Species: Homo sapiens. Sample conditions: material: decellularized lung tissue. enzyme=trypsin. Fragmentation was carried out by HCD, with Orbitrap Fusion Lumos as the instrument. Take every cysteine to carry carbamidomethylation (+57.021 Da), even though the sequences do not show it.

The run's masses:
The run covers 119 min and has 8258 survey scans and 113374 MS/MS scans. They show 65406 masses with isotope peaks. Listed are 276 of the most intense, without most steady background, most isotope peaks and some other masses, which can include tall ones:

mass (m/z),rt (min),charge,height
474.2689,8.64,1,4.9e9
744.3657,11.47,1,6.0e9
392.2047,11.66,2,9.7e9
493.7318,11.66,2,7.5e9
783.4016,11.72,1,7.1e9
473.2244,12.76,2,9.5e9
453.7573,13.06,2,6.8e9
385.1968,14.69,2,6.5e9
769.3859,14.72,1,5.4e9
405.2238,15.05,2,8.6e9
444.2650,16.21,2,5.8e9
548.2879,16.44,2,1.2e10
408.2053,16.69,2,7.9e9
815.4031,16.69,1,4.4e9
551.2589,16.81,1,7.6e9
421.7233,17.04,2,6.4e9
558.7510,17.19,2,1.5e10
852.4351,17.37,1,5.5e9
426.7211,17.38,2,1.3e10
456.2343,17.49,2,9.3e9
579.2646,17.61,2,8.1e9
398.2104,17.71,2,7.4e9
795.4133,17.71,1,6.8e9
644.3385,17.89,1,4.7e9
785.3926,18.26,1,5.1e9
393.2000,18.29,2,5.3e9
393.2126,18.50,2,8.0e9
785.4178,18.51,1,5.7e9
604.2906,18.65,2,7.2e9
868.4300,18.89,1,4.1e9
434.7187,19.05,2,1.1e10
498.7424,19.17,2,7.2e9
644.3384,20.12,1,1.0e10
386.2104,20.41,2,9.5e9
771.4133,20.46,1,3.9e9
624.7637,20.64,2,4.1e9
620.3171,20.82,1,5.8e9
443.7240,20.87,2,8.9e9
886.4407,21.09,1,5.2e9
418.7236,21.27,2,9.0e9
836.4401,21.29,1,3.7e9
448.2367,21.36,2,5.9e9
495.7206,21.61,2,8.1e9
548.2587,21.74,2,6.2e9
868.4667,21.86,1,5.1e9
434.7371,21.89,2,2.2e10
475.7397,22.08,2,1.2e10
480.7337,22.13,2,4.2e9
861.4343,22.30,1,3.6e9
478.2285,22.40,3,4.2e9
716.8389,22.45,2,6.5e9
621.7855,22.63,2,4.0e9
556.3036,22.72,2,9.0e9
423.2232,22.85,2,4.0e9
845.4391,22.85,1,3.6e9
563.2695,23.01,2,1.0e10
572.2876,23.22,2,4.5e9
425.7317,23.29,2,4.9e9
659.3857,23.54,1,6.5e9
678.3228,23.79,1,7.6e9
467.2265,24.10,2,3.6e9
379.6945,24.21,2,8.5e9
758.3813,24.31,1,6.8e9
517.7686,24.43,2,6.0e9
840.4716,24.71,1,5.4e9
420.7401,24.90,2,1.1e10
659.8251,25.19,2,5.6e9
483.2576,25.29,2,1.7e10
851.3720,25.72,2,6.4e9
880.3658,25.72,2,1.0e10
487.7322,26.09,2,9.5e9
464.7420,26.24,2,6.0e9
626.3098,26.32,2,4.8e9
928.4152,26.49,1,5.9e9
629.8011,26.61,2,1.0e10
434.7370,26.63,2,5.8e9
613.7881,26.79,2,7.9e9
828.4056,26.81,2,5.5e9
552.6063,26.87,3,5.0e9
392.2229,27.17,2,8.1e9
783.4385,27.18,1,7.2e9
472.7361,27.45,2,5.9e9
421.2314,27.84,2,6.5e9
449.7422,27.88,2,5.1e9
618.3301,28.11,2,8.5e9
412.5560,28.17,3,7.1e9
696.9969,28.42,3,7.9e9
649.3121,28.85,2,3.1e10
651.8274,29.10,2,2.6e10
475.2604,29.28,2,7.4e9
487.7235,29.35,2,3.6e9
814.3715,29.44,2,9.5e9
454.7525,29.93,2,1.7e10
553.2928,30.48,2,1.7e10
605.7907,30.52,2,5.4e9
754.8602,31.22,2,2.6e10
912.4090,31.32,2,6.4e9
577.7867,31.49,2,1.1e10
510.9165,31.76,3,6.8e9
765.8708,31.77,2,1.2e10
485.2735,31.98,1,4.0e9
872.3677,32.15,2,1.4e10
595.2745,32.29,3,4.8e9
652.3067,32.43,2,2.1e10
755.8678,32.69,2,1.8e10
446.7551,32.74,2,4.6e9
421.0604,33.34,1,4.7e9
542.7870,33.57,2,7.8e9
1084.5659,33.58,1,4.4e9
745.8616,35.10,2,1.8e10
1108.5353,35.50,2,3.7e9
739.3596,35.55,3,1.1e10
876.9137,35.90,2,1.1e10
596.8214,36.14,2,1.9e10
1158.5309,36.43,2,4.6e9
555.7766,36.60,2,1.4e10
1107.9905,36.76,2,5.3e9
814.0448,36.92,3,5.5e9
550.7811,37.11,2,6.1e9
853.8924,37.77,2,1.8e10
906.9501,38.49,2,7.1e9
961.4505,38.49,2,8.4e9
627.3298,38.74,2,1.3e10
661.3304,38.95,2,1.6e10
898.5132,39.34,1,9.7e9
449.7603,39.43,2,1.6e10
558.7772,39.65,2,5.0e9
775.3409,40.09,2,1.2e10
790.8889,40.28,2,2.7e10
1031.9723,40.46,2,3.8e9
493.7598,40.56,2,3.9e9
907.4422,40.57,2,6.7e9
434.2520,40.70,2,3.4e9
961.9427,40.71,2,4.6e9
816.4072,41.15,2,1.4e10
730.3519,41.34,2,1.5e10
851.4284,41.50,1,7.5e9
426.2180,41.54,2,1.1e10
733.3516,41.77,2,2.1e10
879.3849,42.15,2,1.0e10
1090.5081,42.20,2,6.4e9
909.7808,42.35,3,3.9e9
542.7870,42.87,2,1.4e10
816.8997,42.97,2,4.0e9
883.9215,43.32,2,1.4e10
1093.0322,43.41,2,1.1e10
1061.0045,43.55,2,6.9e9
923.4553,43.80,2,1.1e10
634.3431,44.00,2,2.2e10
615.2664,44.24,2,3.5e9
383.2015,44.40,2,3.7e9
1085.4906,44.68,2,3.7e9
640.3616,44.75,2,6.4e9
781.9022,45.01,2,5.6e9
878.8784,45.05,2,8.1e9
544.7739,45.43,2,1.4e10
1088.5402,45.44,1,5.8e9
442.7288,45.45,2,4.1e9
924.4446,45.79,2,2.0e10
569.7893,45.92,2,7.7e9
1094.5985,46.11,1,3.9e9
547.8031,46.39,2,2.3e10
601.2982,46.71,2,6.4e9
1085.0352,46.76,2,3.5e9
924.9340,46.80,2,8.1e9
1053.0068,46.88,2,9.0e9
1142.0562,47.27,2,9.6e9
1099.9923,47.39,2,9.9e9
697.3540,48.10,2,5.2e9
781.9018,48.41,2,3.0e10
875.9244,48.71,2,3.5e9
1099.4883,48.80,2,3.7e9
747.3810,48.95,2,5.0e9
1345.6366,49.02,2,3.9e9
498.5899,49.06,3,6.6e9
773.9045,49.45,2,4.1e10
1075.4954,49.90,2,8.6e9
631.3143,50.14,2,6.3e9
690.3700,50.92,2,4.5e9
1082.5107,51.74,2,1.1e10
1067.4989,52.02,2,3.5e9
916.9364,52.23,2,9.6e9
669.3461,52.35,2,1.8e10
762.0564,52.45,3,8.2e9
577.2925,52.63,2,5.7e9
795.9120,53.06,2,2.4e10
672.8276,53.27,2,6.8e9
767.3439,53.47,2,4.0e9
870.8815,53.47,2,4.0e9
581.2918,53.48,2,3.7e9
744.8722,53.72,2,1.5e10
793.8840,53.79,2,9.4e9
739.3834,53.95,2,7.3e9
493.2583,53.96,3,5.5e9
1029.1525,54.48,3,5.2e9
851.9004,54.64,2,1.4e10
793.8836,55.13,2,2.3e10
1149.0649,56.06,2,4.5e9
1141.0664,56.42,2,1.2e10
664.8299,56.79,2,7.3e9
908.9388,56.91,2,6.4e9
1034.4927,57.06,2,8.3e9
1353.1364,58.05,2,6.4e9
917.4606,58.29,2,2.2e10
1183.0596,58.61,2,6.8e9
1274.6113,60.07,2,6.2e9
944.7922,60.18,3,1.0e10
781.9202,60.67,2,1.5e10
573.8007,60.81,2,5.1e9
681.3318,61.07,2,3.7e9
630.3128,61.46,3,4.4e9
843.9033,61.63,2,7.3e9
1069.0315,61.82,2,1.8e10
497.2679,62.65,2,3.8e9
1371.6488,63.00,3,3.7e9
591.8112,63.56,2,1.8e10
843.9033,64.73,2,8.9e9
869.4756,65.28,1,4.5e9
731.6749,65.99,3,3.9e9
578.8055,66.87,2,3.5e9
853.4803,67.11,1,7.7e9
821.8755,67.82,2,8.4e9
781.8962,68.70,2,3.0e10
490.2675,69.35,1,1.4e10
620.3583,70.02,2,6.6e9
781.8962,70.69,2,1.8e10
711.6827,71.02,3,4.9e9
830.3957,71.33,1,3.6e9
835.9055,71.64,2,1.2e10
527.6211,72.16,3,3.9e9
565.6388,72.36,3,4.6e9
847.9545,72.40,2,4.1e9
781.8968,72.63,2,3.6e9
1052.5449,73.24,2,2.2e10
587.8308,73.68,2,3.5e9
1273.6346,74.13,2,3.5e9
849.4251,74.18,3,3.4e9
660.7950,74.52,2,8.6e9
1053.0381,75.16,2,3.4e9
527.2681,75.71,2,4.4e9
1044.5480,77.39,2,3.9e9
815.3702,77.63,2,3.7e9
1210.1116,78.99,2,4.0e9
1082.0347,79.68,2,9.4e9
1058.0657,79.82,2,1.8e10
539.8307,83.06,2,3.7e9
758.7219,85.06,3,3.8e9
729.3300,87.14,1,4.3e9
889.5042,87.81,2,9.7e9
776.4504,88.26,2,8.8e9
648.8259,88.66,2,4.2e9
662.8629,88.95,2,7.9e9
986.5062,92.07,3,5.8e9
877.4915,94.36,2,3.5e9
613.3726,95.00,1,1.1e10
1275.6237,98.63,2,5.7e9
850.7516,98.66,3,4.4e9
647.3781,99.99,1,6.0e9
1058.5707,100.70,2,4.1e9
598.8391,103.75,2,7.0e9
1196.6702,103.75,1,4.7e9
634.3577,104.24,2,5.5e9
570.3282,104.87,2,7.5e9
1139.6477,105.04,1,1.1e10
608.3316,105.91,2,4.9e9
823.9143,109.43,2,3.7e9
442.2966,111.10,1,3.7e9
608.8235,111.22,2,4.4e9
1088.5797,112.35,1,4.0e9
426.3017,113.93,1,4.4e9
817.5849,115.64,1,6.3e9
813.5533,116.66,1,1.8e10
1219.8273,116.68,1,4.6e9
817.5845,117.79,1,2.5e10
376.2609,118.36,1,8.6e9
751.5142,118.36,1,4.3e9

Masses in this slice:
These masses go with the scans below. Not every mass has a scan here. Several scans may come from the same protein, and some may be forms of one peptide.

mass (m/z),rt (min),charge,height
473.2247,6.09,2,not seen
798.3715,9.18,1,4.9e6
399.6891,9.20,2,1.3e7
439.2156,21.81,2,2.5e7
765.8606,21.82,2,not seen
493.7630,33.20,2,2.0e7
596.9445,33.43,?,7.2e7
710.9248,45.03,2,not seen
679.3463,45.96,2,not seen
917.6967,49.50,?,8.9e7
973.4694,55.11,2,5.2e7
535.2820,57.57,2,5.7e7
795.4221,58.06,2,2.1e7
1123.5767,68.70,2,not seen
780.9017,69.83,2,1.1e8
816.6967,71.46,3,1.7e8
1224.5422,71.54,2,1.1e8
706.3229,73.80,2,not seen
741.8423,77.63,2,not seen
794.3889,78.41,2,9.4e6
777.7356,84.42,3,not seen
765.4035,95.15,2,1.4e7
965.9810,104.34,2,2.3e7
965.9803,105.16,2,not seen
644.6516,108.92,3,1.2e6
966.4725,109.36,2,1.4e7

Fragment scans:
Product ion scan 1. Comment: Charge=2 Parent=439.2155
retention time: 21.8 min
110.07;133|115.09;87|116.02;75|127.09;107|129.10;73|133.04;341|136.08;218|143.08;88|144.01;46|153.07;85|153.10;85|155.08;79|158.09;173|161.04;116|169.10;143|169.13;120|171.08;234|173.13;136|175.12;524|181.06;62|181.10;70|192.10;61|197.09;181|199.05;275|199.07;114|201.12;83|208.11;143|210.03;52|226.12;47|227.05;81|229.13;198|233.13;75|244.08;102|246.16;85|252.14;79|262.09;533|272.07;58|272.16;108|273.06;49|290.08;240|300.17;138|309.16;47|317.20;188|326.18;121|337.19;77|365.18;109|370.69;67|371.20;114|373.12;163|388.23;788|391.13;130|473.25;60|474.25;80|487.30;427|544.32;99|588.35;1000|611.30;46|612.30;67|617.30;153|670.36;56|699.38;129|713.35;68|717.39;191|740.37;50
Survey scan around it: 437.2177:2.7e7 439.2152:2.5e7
Ion assignments:
175.12 → y1
246.16 → y2
317.20 → y3
388.23 → y4
487.30 → y5
588.35 → y6
717.39 → y7
290.08 → b2
391.13 → b3
158.09 → y1-NH3
229.13 → y2-NH3
300.17 → y3-NH3
371.20 → y4-NH3
699.38 → y7-H2O
272.07 → b2-H2O
373.12 → b3-H2O
133.04 → a1
262.09 → a2
115.09 → int. AA-CO
143.08 → int. AA
173.13 → int. TV-CO
201.12 → int. TV
272.16 → int. TVA
Candidate sequences:
* CETVAAAR, 99%
Source protein: Platelet-derived growth factor subunit B (PDGFB, P01127)

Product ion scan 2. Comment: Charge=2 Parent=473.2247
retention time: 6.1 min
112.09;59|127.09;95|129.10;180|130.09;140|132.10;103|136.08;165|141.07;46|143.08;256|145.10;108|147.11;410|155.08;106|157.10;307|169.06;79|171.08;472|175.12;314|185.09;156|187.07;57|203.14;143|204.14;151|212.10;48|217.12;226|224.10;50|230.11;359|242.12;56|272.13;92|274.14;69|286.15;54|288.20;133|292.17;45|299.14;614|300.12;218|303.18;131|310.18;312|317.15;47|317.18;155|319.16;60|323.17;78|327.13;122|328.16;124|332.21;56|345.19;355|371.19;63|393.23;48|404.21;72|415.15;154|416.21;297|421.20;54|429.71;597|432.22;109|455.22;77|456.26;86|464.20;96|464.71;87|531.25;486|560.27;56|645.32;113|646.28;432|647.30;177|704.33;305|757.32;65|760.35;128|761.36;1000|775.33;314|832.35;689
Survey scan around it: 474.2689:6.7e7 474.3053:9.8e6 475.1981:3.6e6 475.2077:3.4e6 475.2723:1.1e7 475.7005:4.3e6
Ion assignments:
175.12 → y1
303.18 → y2
432.22 → y3
560.27 → y4
704.33 → y6
761.36 → y7
429.71 → y8 2+
185.09 → b2
242.12 → b3
299.14 → b4
286.15 → y2-NH3
272.13 → y4-NH3 2+
421.20 → y8-NH3 2+
224.10 → b3-H2O
157.10 → a2
464.71 → precursor-NH3 2+
212.10 → int. PGG
112.09 → imm(R-NH3)
Candidate sequences:
* SPGGSQEQR, 99%
Source protein: Platelet-derived growth factor subunit B (PDGFB, P01127)

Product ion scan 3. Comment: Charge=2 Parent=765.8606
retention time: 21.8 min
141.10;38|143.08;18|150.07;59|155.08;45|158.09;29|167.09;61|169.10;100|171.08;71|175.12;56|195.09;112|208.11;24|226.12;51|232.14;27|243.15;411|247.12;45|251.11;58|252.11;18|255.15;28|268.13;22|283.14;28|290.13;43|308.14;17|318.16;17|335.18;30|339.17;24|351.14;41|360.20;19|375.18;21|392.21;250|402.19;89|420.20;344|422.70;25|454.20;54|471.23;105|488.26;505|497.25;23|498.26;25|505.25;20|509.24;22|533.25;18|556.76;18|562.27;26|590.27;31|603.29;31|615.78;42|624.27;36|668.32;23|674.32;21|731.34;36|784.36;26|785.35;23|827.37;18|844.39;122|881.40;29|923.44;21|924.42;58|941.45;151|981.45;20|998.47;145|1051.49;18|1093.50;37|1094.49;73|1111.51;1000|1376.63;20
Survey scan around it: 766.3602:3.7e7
Ion assignments:
175.12 → y1
232.14 → y2
360.20 → y3
488.26 → y5
603.29 → y6
674.32 → y7
731.34 → y8
844.39 → y9
422.70 → y9 2+
941.45 → y10
471.23 → y10 2+
998.47 → y11
1111.51 → y12
1376.63 → y15
155.08 → b2
226.12 → b3
283.14 → b4
420.20 → b5
533.25 → b6
590.27 → b7
158.09 → y1-NH3
827.37 → y9-NH3
923.44 → y10-H2O
924.42 → y10-NH3
981.45 → y11-NH3
1093.50 → y12-H2O
1094.49 → y12-NH3
615.78 → y13-H2O 2+
208.11 → b3-H2O
402.19 → b5-H2O
255.15 → a4
392.21 → a5
505.25 → a6
562.27 → a7
141.10 → int. PA-CO
143.08 → int. P[+15.9949]G-CO
167.09 → int. GH-CO
169.10 → int. PA
171.08 → int. P[+15.9949]G
195.09 → int. GH
251.11 → int. HP[+15.9949]
268.13 → int. P[+15.9949]GP
308.14 → int. GHP[+15.9949]
339.17 → int. PP[+15.9949]GA
454.20 → int. PP[+15.9949]GAD
509.24 → int. P[+15.9949]GPP[+15.9949]GA
Candidate sequences:
* GPAGHP[+15.9949]GPP[+15.9949]GADGAQGR, 75%
Source protein: Collagen alpha-3(V) chain (COL5A3, P25940), if the peptide is right

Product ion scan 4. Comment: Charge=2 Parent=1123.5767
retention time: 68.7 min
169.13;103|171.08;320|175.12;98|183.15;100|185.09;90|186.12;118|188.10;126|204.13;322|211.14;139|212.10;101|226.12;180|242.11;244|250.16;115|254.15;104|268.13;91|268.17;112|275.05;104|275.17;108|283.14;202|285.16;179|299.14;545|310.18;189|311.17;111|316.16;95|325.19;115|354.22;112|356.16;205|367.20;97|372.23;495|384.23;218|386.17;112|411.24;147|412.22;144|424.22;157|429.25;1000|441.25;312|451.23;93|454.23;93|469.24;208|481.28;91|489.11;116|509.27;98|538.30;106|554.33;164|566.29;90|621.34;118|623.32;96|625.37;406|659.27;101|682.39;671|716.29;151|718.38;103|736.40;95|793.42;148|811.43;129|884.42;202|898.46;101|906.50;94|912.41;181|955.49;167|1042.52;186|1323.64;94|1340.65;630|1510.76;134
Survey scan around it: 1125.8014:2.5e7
Ion assignments:
204.13 → y2
275.17 → y3
372.23 → y4
429.25 → y5
625.37 → y7
682.39 → y8
811.43 → y9
898.46 → y10
955.49 → y11
1042.52 → y12
1340.65 → y15
1510.76 → y17
268.17 → b3
325.19 → b4
509.27 → b6
566.29 → b7
623.32 → b8
736.40 → b9
793.42 → b10
906.50 → b11
186.12 → y2-H2O
354.22 → y4-H2O
412.22 → y5-NH3
250.16 → b3-H2O
481.28 → a6
538.30 → a7
171.08 → int. GP[+15.9949]
183.15 → int. PL-CO
185.09 → int. P[+15.9949]A
211.14 → int. PL
226.12 → int. GPA
242.11 → int. GP[+15.9949]A
254.15 → int. GPV
283.14 → int. GPAG
285.16 → int. GGIG
299.14 → int. P[+15.9949]GQ
311.17 → int. GPVG
386.17 → int. P[+15.9949]GQS
469.24 → int. P[+15.9949]AGGIG
Candidate sequences:
* GPLGP[+15.9949]AGGIGLP[+15.9949]GQSGSEGPVGPAGK, 70%
Source protein: Collagen alpha-3(V) chain (COL5A3, P25940), if the peptide is right

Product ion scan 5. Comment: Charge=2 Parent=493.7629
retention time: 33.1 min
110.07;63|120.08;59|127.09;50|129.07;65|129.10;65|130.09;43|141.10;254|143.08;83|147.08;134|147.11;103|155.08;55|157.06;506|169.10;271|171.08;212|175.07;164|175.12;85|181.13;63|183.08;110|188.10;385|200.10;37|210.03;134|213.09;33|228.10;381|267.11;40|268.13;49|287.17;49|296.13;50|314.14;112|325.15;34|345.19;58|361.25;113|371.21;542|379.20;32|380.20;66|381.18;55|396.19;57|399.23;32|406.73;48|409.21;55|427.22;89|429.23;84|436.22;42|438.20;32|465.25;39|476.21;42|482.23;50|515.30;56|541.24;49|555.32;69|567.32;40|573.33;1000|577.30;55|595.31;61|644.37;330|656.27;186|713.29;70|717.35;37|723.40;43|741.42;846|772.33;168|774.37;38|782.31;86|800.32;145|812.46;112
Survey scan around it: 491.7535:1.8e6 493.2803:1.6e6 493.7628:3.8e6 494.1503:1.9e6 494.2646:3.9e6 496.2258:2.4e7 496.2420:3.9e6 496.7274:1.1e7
Ion assignments:
147.11 → y1
361.25 → y3
573.33 → y5
287.17 → y5 2+
644.37 → y6
741.42 → y7
371.21 → y7 2+
812.46 → y8
406.73 → y8 2+
175.07 → b2
129.10 → y1-H2O
130.09 → y1-NH3
555.32 → y5-H2O
723.40 → y7-H2O
157.06 → b2-H2O
228.10 → b3-H2O
325.15 → b4-H2O
396.19 → b5-H2O
147.08 → a2
141.10 → int. AP-CO
169.10 → int. AP
213.09 → int. PD
296.13 → int. PDT-H2O
314.14 → int. PDT
381.18 → int. PAPD
427.22 → int. PDTL
482.23 → int. PAPDT
595.31 → int. PAPDTL
Candidate sequences:
* SSAPAPDTLK, 99%
Source protein: Collagen alpha-4(IV) chain (COL4A4, P53420)

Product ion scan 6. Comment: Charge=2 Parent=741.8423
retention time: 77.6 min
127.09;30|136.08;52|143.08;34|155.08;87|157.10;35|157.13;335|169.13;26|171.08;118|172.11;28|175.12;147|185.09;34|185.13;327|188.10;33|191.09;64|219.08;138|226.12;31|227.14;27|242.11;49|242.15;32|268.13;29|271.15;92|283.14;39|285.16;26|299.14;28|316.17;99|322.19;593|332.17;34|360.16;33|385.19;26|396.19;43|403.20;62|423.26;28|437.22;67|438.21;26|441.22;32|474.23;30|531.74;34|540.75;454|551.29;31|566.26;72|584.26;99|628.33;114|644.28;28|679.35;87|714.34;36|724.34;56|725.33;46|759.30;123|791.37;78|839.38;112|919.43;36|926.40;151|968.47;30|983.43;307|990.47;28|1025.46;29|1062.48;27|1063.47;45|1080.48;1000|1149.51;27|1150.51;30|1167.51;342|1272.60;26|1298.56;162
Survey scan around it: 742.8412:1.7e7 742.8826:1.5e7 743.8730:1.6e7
Ion assignments:
175.12 → y1
322.19 → y2
437.22 → y3
566.26 → y4
679.35 → y5
839.38 → y6
926.40 → y7
983.43 → y8
1080.48 → y9
540.75 → y9 2+
1167.51 → y10
584.26 → y10 2+
1298.56 → y11
185.13 → b2
316.17 → b3
403.20 → b4
531.74 → y9-H2O 2+
1149.51 → y10-H2O
385.19 → b4-H2O
157.13 → a2
127.09 → int. PG-CO
155.08 → int. PG
157.10 → int. SP-CO
185.09 → int. SP
191.09 → int. MS-CO
219.08 → int. MS
242.11 → int. SPG
332.17 → int. LMS
644.28 → int. PGSCLE
1150.51 → y10-H2O isotope
Candidate sequences:
* ALMSPGSCLEDFR, 99%
Source protein: Collagen alpha-4(IV) chain (COL4A4, P53420)

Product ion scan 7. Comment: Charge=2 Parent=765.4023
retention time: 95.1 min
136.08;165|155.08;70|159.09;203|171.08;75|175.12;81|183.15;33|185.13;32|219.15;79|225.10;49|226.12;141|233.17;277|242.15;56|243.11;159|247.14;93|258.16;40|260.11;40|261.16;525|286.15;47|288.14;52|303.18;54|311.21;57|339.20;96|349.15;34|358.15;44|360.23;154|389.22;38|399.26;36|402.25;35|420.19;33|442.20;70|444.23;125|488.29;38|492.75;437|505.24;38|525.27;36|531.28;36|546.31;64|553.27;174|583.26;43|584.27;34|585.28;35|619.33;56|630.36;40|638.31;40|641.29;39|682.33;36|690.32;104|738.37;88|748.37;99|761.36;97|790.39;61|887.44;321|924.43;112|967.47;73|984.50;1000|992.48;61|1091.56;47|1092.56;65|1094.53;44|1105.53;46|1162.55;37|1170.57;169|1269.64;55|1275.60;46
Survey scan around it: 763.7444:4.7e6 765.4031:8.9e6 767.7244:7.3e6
Ion assignments:
175.12 → y1
303.18 → y2
402.25 → y3
630.36 → y5
790.39 → y6
887.44 → y7
444.23 → y7 2+
984.50 → y8
492.75 → y8 2+
1170.57 → y9
1269.64 → y10
261.16 → b2
360.23 → b3
546.31 → b4
286.15 → y2-NH3
967.47 → y8-NH3
233.17 → a2
260.11 → int. CV
583.26 → int. PPCVE
682.33 → int. PPCVEV
159.09 → imm(W)
Candidate sequences:
* FLVWPPCVEVQR, 99%
Source protein: Platelet-derived growth factor subunit B (PDGFB, P01127)

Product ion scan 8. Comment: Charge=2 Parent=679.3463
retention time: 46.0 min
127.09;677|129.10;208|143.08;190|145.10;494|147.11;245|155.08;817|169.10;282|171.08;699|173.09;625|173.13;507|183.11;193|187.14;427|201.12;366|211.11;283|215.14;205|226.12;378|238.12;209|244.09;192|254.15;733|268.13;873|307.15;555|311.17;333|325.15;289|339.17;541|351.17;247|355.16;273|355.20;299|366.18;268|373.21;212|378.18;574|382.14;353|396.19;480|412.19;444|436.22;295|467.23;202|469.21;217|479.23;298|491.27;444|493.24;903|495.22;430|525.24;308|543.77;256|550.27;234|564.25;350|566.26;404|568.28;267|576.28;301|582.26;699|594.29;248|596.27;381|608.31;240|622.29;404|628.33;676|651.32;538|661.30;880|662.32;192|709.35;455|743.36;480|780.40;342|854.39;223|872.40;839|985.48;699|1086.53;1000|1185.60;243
Ion assignments:
147.11 → y1
307.15 → y2
378.18 → y3
491.27 → y4
628.33 → y5
743.36 → y6
872.40 → y7
985.48 → y8
493.24 → y8 2+
1086.53 → y9
543.77 → y9 2+
1185.60 → y10
173.09 → b2
373.21 → b4
129.10 → y1-H2O
854.39 → y7-H2O
155.08 → b2-H2O
254.15 → b3-H2O
355.20 → b4-H2O
145.10 → a2
366.18 → int. DHL
382.14 → int. EDH
495.22 → int. LEDH
Candidate sequences:
* ATVTLEDHLACK, 99%
Source protein: Platelet-derived growth factor subunit B (PDGFB, P01127)

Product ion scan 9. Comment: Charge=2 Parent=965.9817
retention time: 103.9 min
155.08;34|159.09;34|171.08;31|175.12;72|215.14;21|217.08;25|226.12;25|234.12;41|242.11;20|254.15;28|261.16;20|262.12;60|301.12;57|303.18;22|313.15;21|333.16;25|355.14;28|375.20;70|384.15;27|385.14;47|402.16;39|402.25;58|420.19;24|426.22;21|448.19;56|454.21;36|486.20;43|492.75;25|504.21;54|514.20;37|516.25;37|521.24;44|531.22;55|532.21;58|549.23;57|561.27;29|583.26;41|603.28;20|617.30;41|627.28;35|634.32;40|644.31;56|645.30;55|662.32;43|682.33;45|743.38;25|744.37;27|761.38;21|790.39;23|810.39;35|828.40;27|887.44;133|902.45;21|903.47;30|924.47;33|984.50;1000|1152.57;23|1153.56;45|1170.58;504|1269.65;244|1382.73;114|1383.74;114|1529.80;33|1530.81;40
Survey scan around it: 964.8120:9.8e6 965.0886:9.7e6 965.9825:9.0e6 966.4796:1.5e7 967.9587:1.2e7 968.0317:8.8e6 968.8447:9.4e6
Relative to scan 7, this peptide measures about 401.16 Da heavier. The peaks in common include scan 7's y2, y3, y6, y7, y8, y8 2+, y9 and y10. Shifted by that mass: scan 7's b2 to 662.32 (b6 here), b3 to 761.38 (b7 here).
Ion assignments:
175.12 → y1
303.18 → y2
402.25 → y3
790.39 → y6
887.44 → y7
984.50 → y8
492.75 → y8 2+
1170.58 → y9
1269.65 → y10
1382.73 → y11
1529.80 → y12
217.08 → b2
402.16 → b4
549.23 → b5
662.32 → b6
761.38 → b7
1152.57 → y9-H2O
1153.56 → y9-NH3
384.15 → b4-H2O
385.14 → b4-NH3
531.22 → b5-H2O
532.21 → b5-NH3
644.31 → b6-H2O
743.38 → b7-H2O
744.37 → b7-NH3
521.24 → a5
634.32 → a6
234.12 → int. NF-CO
261.16 → int. FL
262.12 → int. NF
301.12 → int. N[+0.9840]AN
333.16 → int. ANF
355.14 → int. PPC
375.20 → int. NFL
448.19 → int. N[+0.9840]ANF
454.21 → int. PPCV
486.20 → int. PCVE
583.26 → int. PPCVE
682.33 → int. PPCVEV
159.09 → imm(W)
1383.74 → y11 isotope
1530.81 → y12 isotope
Candidate sequences:
* TN[+0.9840]ANFLVWPPCVEVQR, 98%
Source protein: Platelet-derived growth factor subunit B (PDGFB, P01127)

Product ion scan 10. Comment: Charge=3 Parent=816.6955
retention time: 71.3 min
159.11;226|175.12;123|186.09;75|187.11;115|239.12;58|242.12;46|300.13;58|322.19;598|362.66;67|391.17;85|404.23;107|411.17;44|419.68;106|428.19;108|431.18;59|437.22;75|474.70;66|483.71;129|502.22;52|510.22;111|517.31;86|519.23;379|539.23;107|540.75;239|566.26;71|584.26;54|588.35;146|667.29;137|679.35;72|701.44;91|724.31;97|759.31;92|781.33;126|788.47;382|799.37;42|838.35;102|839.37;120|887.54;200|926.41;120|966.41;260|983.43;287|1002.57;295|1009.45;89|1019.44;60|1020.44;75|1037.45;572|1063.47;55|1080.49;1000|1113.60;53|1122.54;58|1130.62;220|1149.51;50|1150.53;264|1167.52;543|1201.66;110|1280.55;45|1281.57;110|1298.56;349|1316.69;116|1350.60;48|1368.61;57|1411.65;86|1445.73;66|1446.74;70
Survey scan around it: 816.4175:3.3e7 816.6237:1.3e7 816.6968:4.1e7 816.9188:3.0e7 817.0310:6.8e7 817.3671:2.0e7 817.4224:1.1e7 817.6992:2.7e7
Compared with scan 6, this peptide measures about 965.39 Da heavier. Recurring here: scan 6's y6, y7, y8, y9, y9 2+, y10, y10 2+ and y11. Shifted by that mass: scan 6's b2 to 1150.53 (b13 here), b3 to 1281.57 (b14 here), b4 to 1368.61 (b15 here).
Ion assignments:
175.12 → y1
322.19 → y2
437.22 → y3
566.26 → y4
679.35 → y5
839.37 → y6
926.41 → y7
983.43 → y8
1080.49 → y9
540.75 → y9 2+
1167.52 → y10
584.26 → y10 2+
1298.56 → y11
1411.65 → y12
239.12 → b2
539.23 → b6
667.29 → b7
724.31 → b8
362.66 → b8 2+
781.33 → b9
391.17 → b9 2+
838.35 → b10
419.68 → b10 2+
966.41 → b11
483.71 → b11 2+
1037.45 → b12
519.23 → b12 2+
1150.53 → b13
1281.57 → b14
1368.61 → b15
1063.47 → y9-NH3
1149.51 → y10-H2O
1280.55 → y11-H2O
411.17 → b10-NH3 2+
474.70 → b11-H2O 2+
1019.44 → b12-H2O
510.22 → b12-H2O 2+
1350.60 → b15-H2O
1009.45 → a12
1122.54 → a13
186.09 → int. QG
242.12 → int. SPG
300.13 → int. QGGG
1020.44 → b12-H2O isotope
Candidate sequences:
* HTGAGDQGGGQALMSPGSCLEDFR, 99%
Source protein: Collagen alpha-4(IV) chain (COL4A4, P53420)

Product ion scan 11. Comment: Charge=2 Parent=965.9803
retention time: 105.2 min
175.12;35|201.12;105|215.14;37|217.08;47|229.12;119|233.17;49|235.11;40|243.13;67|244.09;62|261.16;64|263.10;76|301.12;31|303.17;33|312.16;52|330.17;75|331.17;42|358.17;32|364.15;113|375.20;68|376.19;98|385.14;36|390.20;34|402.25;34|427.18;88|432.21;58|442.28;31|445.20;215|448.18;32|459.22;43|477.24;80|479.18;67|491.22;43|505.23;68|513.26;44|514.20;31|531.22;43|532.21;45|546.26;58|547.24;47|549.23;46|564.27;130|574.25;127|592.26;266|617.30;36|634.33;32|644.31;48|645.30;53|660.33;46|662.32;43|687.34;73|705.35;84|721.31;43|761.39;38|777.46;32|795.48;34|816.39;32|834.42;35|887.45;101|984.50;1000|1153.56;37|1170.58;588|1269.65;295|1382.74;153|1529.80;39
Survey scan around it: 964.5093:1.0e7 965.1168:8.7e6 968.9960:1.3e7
The same precursor as scan 9. The peaks in common include scan 9's y1, y3, y7, y8, y9, y10, y11 and y12.
Ion assignments:
175.12 → y1
402.25 → y3
887.45 → y7
984.50 → y8
1170.58 → y9
1269.65 → y10
1382.74 → y11
1529.80 → y12
217.08 → b2
549.23 → b5
662.32 → b6
761.39 → b7
1153.56 → y9-NH3
385.14 → b4-NH3
531.22 → b5-H2O
532.21 → b5-NH3
644.31 → b6-H2O
645.30 → b6-NH3
634.33 → a6
201.12 → int. VE-CO
229.12 → int. VE
233.17 → int. FL-CO
261.16 → int. FL
301.12 → int. N[+0.9840]AN
448.18 → int. N[+0.9840]ANF
Candidate sequences:
* TN[+0.9840]ANFLVWPPCVEVQR, 98%
Source protein: Platelet-derived growth factor subunit B (PDGFB, P01127)

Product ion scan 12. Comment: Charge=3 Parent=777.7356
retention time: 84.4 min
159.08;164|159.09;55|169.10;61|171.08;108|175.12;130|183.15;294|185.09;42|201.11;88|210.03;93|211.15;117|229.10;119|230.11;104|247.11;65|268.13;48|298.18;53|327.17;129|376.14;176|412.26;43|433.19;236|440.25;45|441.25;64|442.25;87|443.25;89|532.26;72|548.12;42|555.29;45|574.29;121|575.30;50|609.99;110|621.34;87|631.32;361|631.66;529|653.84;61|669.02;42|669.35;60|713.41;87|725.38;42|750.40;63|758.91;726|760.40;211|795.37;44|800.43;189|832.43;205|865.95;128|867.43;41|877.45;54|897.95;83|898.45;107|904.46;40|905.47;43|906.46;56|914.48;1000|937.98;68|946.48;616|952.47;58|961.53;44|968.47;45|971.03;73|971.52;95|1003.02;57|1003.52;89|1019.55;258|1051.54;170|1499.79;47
Ion assignments:
175.12 → y1
621.34 → y5
653.84 → y11 2+
758.91 → y13 2+
832.43 → y14 2+
897.95 → y15 2+
946.48 → y16 2+
1003.02 → y17 2+
1051.54 → y18 2+
159.08 → b2
230.11 → b3
327.17 → b4
440.25 → b5
904.46 → b17 2+
1499.79 → y13-NH3
750.40 → y13-NH3 2+
800.43 → y14-CH4SO 2+
865.95 → y15-CH4SO 2+
914.48 → y16-CH4SO 2+
937.98 → y16-NH3 2+
971.03 → y17-CH4SO 2+
1019.55 → y18-CH4SO 2+
961.53 → b10-CH4SO
412.26 → a5
298.18 → int. PLS
376.14 → int. PMM[+15.9949]
898.45 → y15 2+ isotope
1003.52 → y17 2+ isotope
Candidate sequences:
* SAAPLPMM[+15.9949]PLSEEAIRPYVSR, 95%
Source protein: Collagen alpha-4(IV) chain (COL4A4, P53420)

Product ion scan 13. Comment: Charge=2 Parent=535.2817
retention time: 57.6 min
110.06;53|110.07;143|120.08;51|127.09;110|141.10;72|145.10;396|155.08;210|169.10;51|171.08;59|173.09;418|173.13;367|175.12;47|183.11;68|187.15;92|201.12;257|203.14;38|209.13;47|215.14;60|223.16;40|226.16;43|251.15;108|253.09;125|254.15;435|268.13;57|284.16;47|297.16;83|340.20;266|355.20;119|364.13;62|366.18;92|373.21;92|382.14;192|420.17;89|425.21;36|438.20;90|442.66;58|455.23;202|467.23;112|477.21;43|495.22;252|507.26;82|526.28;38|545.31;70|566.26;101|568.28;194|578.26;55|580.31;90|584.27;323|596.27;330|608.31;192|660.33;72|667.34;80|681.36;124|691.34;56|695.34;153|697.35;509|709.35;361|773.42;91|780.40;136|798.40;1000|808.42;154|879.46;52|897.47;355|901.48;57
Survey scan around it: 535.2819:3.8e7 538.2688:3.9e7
Compared with scan 8, this peptide measures about 288.13 Da lighter. The peaks in common include scan 8's b2 and b4. Moved by the same mass: scan 8's y4 to 203.14 (y2 here), y5 to 340.20 (y3 here), y6 to 455.23 (y4 here), y7 to 584.27 (y5 here), y8 to 697.35 (y6 here).
Ion assignments:
203.14 → y2
340.20 → y3
455.23 → y4
584.27 → y5
697.35 → y6
798.40 → y7
897.47 → y8
173.09 → b2
373.21 → b4
566.26 → y5-H2O
879.46 → y8-H2O
155.08 → b2-H2O
254.15 → b3-H2O
355.20 → b4-H2O
425.21 → b8-H2O 2+
145.10 → a2
526.28 → precursor-H2O 2+
173.13 → int. TV-CO
183.11 → int. TV-H2O
187.15 → int. TL-CO
201.12 → int. TV
215.14 → int. TL
223.16 → int. HL-CO
251.15 → int. HL
253.09 → int. DH
364.13 → int. EDH-H2O
366.18 → int. DHL
382.14 → int. EDH
495.22 → int. LEDH
110.07 → imm(H)
Candidate sequences:
* ATVTLEDHLA, 99%
Source protein: Platelet-derived growth factor subunit B (PDGFB, P01127)

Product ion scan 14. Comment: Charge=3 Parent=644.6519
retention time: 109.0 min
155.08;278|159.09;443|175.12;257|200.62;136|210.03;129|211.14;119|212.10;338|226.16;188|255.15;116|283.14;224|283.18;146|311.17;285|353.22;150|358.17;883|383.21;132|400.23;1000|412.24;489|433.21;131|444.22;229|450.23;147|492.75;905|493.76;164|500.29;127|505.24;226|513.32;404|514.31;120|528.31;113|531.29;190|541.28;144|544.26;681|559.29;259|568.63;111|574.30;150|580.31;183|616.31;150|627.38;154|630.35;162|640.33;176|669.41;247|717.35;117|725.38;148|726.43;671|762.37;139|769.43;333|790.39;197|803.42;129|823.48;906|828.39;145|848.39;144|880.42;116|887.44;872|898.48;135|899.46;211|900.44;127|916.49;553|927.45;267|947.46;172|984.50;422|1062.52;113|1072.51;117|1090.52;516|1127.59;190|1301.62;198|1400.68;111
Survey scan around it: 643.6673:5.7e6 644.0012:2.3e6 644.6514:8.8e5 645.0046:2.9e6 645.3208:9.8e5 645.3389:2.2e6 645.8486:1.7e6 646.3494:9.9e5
Against scan 9, the neutral mass is about 0.99 Da heavier. Shared peaks include that scan's y1, y6, y7, y8 and y8 2+. Shifted by that mass: that scan's b7 to 762.37.
Ion assignments:
175.12 → y1
531.29 → y4
790.39 → y6
887.44 → y7
444.22 → y7 2+
984.50 → y8
492.75 → y8 2+
762.37 → b7
383.21 → int. VWP
159.09 → imm(W)
Candidate sequences:
* TN[+0.9840]AN[+0.9840]FLVWPPCVEVQR, 85%
Source protein: Platelet-derived growth factor subunit B (PDGFB, P01127)

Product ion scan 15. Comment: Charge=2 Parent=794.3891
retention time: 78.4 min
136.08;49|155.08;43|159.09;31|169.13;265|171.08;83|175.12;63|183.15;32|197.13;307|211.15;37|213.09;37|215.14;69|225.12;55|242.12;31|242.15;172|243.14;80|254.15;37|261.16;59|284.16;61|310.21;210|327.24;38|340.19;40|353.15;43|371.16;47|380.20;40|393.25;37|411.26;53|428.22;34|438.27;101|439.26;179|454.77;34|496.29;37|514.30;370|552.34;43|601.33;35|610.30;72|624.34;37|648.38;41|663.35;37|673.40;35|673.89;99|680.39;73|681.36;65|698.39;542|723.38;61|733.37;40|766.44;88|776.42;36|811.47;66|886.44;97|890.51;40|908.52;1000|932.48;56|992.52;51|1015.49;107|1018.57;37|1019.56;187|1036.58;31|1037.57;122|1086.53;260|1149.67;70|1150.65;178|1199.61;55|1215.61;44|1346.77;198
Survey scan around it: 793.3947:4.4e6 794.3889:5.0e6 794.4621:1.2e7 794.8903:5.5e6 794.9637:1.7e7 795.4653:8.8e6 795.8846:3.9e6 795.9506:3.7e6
Ion assignments:
175.12 → y1
610.30 → y5
723.38 → y6
886.44 → y7
1015.49 → y8
1086.53 → y9
1199.61 → y10
371.16 → b4-H2O
136.08 → imm(Y)
Candidate sequences:
* EASTIAEYISGYQR, 90%
Source protein: Regenerating islet-derived protein 4 (REG4, Q9BYZ8)

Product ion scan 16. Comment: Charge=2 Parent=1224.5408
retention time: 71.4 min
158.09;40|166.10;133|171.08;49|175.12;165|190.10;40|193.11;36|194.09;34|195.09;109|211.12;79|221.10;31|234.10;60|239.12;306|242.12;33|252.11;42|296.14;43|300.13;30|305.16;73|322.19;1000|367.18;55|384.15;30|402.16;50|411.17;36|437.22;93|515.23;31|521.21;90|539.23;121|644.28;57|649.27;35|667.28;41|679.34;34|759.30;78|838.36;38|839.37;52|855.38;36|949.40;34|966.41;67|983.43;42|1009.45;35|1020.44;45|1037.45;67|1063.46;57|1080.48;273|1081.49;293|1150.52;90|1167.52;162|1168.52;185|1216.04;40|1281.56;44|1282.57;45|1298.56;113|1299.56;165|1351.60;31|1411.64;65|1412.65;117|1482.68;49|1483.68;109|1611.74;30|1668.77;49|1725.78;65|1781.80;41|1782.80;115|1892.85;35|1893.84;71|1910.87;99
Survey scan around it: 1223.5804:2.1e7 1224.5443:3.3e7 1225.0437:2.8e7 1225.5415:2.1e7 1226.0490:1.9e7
Same neutral mass as scan 10, in a different charge state and at about the same time. Recurring here: that scan's y3, y5, y6, y8, y9, y10, y11 and y12.
Ion assignments:
175.12 → y1
322.19 → y2
437.22 → y3
679.34 → y5
839.37 → y6
983.43 → y8
1080.48 → y9
1167.52 → y10
1298.56 → y11
1411.64 → y12
1482.68 → y13
1781.80 → y17
239.12 → b2
296.14 → b3
367.18 → b4
539.23 → b6
667.28 → b7
966.41 → b11
1037.45 → b12
1281.56 → b14
158.09 → y1-NH3
305.16 → y2-NH3
1063.46 → y9-NH3
1892.85 → y18-NH3
221.10 → b2-H2O
521.21 → b6-H2O
649.27 → b7-H2O
211.12 → a2
1009.45 → a12
1216.04 → precursor-NH3 2+
242.12 → int. SPG
300.13 → int. QGGG
515.23 → int. PGSCL
644.28 → int. PGSCLE
1081.49 → y9 isotope
1168.52 → y10 isotope
1282.57 → b14 isotope
1299.56 → y11 isotope
1893.84 → y18-NH3 isotope
Candidate sequences:
* HTGAGDQGGGQALMSPGSCLEDFR, 99%
Source protein: Collagen alpha-4(IV) chain (COL4A4, P53420)

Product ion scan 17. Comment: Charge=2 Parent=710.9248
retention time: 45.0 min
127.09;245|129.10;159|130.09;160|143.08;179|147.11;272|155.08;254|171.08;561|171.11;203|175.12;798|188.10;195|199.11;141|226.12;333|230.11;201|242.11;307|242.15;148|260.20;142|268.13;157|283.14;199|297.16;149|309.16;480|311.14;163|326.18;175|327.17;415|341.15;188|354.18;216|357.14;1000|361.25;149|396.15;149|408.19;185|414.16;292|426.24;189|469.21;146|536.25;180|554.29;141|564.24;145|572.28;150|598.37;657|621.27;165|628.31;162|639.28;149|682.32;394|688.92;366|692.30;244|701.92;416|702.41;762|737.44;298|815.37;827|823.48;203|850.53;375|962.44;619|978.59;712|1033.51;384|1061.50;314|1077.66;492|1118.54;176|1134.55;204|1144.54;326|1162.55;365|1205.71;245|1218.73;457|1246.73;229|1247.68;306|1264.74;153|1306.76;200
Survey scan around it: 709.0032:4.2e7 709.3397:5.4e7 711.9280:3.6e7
Ion assignments:
175.12 → y1
598.37 → y5
199.11 → b2
327.17 → b3
426.24 → b4
554.29 → b5
823.48 → b7
1246.73 → b11
737.44 → y6-NH3
850.53 → y7-NH3
978.59 → y8-NH3
1077.66 → y9-NH3
1205.71 → y10-NH3
1306.76 → y11-NH3
309.16 → b3-H2O
171.11 → a2
1218.73 → a11
701.92 → precursor-H2O 2+
702.41 → precursor-NH3 2+
Candidate sequences:
* PTQVQLRPVQVR, 99%
Source protein: Platelet-derived growth factor subunit B (PDGFB, P01127)

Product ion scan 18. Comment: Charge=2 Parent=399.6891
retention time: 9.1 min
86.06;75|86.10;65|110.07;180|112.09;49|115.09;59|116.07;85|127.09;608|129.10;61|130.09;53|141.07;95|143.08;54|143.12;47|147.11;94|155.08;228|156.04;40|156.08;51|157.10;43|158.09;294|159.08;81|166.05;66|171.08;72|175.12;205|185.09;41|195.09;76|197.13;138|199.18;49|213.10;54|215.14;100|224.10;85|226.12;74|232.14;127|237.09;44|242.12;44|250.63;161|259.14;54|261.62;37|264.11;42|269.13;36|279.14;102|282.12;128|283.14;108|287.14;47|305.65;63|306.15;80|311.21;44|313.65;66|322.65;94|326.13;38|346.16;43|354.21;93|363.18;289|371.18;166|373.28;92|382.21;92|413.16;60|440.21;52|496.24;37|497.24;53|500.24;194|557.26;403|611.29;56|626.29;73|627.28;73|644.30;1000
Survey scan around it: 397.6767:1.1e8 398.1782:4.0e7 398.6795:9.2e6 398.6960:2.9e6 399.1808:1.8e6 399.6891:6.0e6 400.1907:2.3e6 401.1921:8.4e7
Ion assignments:
175.12 → y1
232.14 → y2
363.18 → y3
500.24 → y4
250.63 → y4 2+
557.26 → y5
279.14 → y5 2+
644.30 → y6
322.65 → y6 2+
371.18 → y7 2+
155.08 → b2
242.12 → b3
158.09 → y1-NH3
346.16 → y3-NH3
626.29 → y6-H2O
627.28 → y6-NH3
313.65 → y6-H2O 2+
224.10 → b3-H2O
127.09 → a2
157.10 → int. PS-CO
185.09 → int. PS
195.09 → int. GH
264.11 → int. SGH-H2O
282.12 → int. SGH
326.13 → int. GHM
413.16 → int. SGHM
110.07 → imm(H)
112.09 → imm(R-NH3)
Candidate sequences:
* GPSGHMGR, 99%
Source protein: Collagen alpha-3(V) chain (COL5A3, P25940)

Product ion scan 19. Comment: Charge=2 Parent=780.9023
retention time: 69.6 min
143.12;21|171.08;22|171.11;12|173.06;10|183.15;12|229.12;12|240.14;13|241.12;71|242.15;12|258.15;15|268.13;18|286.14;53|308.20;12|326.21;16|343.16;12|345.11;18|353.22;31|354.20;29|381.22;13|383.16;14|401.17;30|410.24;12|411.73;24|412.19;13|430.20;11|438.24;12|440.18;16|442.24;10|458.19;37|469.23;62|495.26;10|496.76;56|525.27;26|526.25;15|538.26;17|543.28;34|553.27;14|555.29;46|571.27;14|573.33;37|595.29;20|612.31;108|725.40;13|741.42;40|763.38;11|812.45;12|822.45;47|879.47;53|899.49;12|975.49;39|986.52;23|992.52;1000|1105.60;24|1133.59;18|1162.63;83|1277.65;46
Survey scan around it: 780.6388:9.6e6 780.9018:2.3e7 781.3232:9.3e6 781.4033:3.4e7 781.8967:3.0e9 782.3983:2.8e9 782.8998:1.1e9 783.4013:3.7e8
Relative to scan 5, this peptide measures about 574.28 Da heavier. Shared peaks include that scan's y5, y7 and y8.
Ion assignments:
573.33 → y5
741.42 → y7
812.45 → y8
899.49 → y9
986.52 → y10
1133.59 → y11
Candidate sequences:
* ADLQFSSAPAPDTLK, 90%
Source protein: Collagen alpha-4(IV) chain (COL4A4, P53420)

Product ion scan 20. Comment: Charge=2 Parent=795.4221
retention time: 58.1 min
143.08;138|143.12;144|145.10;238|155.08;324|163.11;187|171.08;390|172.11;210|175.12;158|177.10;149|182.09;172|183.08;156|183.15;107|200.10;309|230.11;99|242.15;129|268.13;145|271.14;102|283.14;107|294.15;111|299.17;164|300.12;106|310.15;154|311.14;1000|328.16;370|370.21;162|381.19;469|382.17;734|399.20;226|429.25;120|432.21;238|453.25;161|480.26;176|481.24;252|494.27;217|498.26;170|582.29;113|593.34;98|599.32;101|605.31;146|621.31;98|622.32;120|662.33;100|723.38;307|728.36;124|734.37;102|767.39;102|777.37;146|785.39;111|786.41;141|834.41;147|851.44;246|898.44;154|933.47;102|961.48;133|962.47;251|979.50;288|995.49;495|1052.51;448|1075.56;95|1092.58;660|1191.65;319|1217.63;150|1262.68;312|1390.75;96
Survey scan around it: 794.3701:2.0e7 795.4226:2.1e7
Ion assignments:
294.15 → y2
381.19 → y3
494.27 → y4
622.32 → y5
723.38 → y6
851.44 → y7
979.50 → y8
1092.58 → y9
1191.65 → y10
1262.68 → y11
1390.75 → y12
200.10 → b2
328.16 → b3
399.20 → b4
498.26 → b5
605.31 → y5-NH3
834.41 → y7-NH3
961.48 → y8-H2O
962.47 → y8-NH3
1075.56 → y9-NH3
182.09 → b2-H2O
183.08 → b2-NH3
310.15 → b3-H2O
311.14 → b3-NH3
382.17 → b4-NH3
480.26 → b5-H2O
481.24 → b5-NH3
593.34 → b6-H2O
172.11 → a2
786.41 → precursor-H2O 2+
230.11 → int. QT
242.15 → int. LQ
271.14 → int. AQA
299.17 → int. QAV
370.21 → int. LQQ
Candidate sequences:
* QAQAVLQQTQLSM[+15.9949]K, 99%
Source protein: Collagen alpha-3(V) chain (COL5A3, P25940)

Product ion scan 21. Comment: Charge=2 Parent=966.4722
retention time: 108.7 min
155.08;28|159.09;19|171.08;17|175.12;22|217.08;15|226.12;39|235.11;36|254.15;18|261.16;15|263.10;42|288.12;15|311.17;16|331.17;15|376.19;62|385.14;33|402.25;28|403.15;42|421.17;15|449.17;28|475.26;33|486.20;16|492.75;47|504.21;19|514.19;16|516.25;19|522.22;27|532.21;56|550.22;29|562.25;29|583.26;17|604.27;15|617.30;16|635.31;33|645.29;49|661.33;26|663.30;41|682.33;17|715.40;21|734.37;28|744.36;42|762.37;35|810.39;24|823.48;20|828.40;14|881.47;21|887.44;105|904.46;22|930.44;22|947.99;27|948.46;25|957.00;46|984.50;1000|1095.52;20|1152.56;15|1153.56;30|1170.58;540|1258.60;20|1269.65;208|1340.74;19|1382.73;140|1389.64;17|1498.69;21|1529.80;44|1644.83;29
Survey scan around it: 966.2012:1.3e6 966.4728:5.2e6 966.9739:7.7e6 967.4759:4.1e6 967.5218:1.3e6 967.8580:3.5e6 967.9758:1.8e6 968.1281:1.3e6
Same neutral mass as scan 14, in a different charge state and at about the same time. The peaks in common include that scan's b7, y1, y7, y8 and y8 2+.
Ion assignments:
175.12 → y1
402.25 → y3
887.44 → y7
984.50 → y8
492.75 → y8 2+
1170.58 → y9
1269.65 → y10
1382.73 → y11
1529.80 → y12
1644.83 → y13
217.08 → b2
288.12 → b3
403.15 → b4
550.22 → b5
663.30 → b6
762.37 → b7
948.46 → b8
1152.56 → y9-H2O
1153.56 → y9-NH3
385.14 → b4-H2O
532.21 → b5-H2O
645.29 → b6-H2O
744.36 → b7-H2O
930.44 → b8-H2O
522.22 → a5
635.31 → a6
734.37 → a7
235.11 → int. N[+0.9840]F-CO
261.16 → int. FL
263.10 → int. N[+0.9840]F
376.19 → int. N[+0.9840]FL
449.17 → int. N[+0.9840]AN[+0.9840]F
475.26 → int. N[+0.9840]FLV
486.20 → int. PCVE
583.26 → int. PPCVE
682.33 → int. PPCVEV
159.09 → imm(W)
Candidate sequences:
* TN[+0.9840]AN[+0.9840]FLVWPPCVEVQR, 98%
Source protein: Platelet-derived growth factor subunit B (PDGFB, P01127)

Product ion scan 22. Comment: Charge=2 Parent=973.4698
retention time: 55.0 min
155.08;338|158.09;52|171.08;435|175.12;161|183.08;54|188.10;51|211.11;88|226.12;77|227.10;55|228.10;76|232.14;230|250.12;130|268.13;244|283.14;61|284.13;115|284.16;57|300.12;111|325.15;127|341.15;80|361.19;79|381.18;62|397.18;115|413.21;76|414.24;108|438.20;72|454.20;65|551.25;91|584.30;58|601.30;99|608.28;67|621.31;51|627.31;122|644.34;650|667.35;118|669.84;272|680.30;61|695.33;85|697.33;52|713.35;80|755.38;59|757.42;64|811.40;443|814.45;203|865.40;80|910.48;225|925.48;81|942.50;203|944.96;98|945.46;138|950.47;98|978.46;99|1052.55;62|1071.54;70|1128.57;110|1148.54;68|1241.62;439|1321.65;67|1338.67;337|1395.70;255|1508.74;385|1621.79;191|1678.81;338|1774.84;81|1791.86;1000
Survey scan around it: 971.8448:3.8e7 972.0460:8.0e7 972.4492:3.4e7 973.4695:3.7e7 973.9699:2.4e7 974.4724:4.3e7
Ion assignments:
175.12 → y1
232.14 → y2
361.19 → y3
644.34 → y6
757.42 → y7
814.45 → y8
942.50 → y9
1071.54 → y10
1128.57 → y11
1241.62 → y12
621.31 → y12 2+
1338.67 → y13
669.84 → y13 2+
1395.70 → y14
1508.74 → y15
1621.79 → y16
811.40 → y16 2+
1678.81 → y17
1791.86 → y18
944.96 → y19 2+
155.08 → b2
268.13 → b3
325.15 → b4
438.20 → b5
551.25 → b6
608.28 → b7
158.09 → y1-NH3
627.31 → y6-NH3
925.48 → y9-NH3
1321.65 → y13-NH3
1774.84 → y18-NH3
250.12 → b3-H2O
171.08 → int. P[+15.9949]G
211.11 → int. PP[+15.9949]
227.10 → int. P[+15.9949]P[+15.9949]
284.13 → int. P[+15.9949]GP[+15.9949]
284.16 → int. GLP[+15.9949]
300.12 → int. P[+15.9949]GE
341.15 → int. GP[+15.9949]P[+15.9949]G
381.18 → int. PP[+15.9949]GP[+15.9949]
397.18 → int. P[+15.9949]GP[+15.9949]P[+15.9949]
413.21 → int. P[+15.9949]GLE
454.20 → int. P[+15.9949]GP[+15.9949]P[+15.9949]G
945.46 → y19 2+ isotope
Candidate sequences:
* GPP[+15.9949]GP[+15.9949]P[+15.9949]GPP[+15.9949]GEQGLP[+15.9949]GLEGR, 75%
Source protein: Collagen alpha-3(V) chain (COL5A3, P25940), if the peptide is right

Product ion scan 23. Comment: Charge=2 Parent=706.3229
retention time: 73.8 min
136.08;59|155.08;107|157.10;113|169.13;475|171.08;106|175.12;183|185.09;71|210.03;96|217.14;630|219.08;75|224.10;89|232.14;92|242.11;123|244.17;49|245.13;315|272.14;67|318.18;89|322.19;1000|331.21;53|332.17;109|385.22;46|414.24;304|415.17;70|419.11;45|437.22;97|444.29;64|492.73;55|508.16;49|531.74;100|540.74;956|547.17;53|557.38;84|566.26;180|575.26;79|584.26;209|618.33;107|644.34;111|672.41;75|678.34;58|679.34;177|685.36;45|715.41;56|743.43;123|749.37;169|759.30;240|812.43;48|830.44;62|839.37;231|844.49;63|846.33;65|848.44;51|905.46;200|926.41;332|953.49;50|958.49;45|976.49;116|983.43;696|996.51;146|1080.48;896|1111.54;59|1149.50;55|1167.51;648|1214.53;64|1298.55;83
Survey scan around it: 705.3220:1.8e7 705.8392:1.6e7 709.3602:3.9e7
Relative to scan 6, the neutral mass is about 71.04 Da lighter. The peaks in common include scan 6's y6, y7, y8, y9, y9 2+, y10, y10 2+ and y11. Shifted by that mass: that scan's b3 to 245.13 (b2 here), b4 to 332.17 (b3 here).
Ion assignments:
175.12 → y1
322.19 → y2
437.22 → y3
566.26 → y4
679.34 → y5
839.37 → y6
926.41 → y7
983.43 → y8
1080.48 → y9
540.74 → y9 2+
1167.51 → y10
584.26 → y10 2+
1298.55 → y11
245.13 → b2
332.17 → b3
531.74 → y9-H2O 2+
1149.50 → y10-H2O
575.26 → y10-H2O 2+
217.14 → a2
155.08 → int. PG
157.10 → int. SP-CO
185.09 → int. SP
219.08 → int. MS
224.10 → int. SPG-H2O
242.11 → int. SPG
Candidate sequences:
* LMSPGSCLEDFR, 99%
Source protein: Collagen alpha-4(IV) chain (COL4A4, P53420)

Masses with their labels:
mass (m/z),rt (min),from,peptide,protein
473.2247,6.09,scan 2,SPGGSQEQR,PDGFB
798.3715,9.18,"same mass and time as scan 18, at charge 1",GPSGHMGR,COL5A3
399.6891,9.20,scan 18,GPSGHMGR,COL5A3
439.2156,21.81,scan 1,CETVAAAR,PDGFB
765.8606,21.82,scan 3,GPAGHP[+15.9949]GPP[+15.9949]GADGAQGR (uncertain),"COL5A3, if the peptide is right"
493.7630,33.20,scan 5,SSAPAPDTLK,COL4A4
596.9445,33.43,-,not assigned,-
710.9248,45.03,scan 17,PTQVQLRPVQVR,PDGFB
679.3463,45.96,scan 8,ATVTLEDHLACK,PDGFB
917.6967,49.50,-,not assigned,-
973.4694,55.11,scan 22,GPP[+15.9949]GP[+15.9949]P[+15.9949]GPP[+15.9949]GEQGLP[+15.9949]GLEGR (uncertain),"COL5A3, if the peptide is right"
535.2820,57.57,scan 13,ATVTLEDHLA,PDGFB
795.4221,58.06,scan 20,QAQAVLQQTQLSM[+15.9949]K,COL5A3
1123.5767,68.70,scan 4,GPLGP[+15.9949]AGGIGLP[+15.9949]GQSGSEGPVGPAGK (uncertain),"COL5A3, if the peptide is right"
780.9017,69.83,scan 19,ADLQFSSAPAPDTLK,COL4A4
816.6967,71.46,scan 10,HTGAGDQGGGQALMSPGSCLEDFR,COL4A4
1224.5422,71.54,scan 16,HTGAGDQGGGQALMSPGSCLEDFR,COL4A4
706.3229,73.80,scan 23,LMSPGSCLEDFR,COL4A4
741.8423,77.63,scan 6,ALMSPGSCLEDFR,COL4A4
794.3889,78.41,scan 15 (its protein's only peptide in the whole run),EASTIAEYISGYQR,REG4 (rests on one peptide)
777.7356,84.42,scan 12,SAAPLPMM[+15.9949]PLSEEAIRPYVSR,COL4A4
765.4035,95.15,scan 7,FLVWPPCVEVQR,PDGFB
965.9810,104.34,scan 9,TN[+0.9840]ANFLVWPPCVEVQR,PDGFB
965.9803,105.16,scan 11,TN[+0.9840]ANFLVWPPCVEVQR,PDGFB
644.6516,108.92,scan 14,TN[+0.9840]AN[+0.9840]FLVWPPCVEVQR,PDGFB
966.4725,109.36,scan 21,TN[+0.9840]AN[+0.9840]FLVWPPCVEVQR,PDGFB

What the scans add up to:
- Scans 1, 2, 7, 8, 9, 11, 13, 14, 17 and 21: 7 peptides of Platelet-derived growth factor subunit B (PDGFB, P01127). These scans cover residues 114-129, 143-154, 168-187 and 192-200 of its 241 residues.
- Scans 5, 6, 10, 12, 16, 19 and 23: 6 peptides of Collagen alpha-4(IV) chain (COL4A4, P53420). These scans cover residues 1545-1565, 1604-1627 and 1657-1671 of its 1690 residues.
- Scans 18 and 20: 2 peptides of Collagen alpha-3(V) chain (COL5A3, P25940). These scans cover residues 465-478 and 1313-1320 of its 1745 residues. Scans 3, 4 and 22 may belong here too.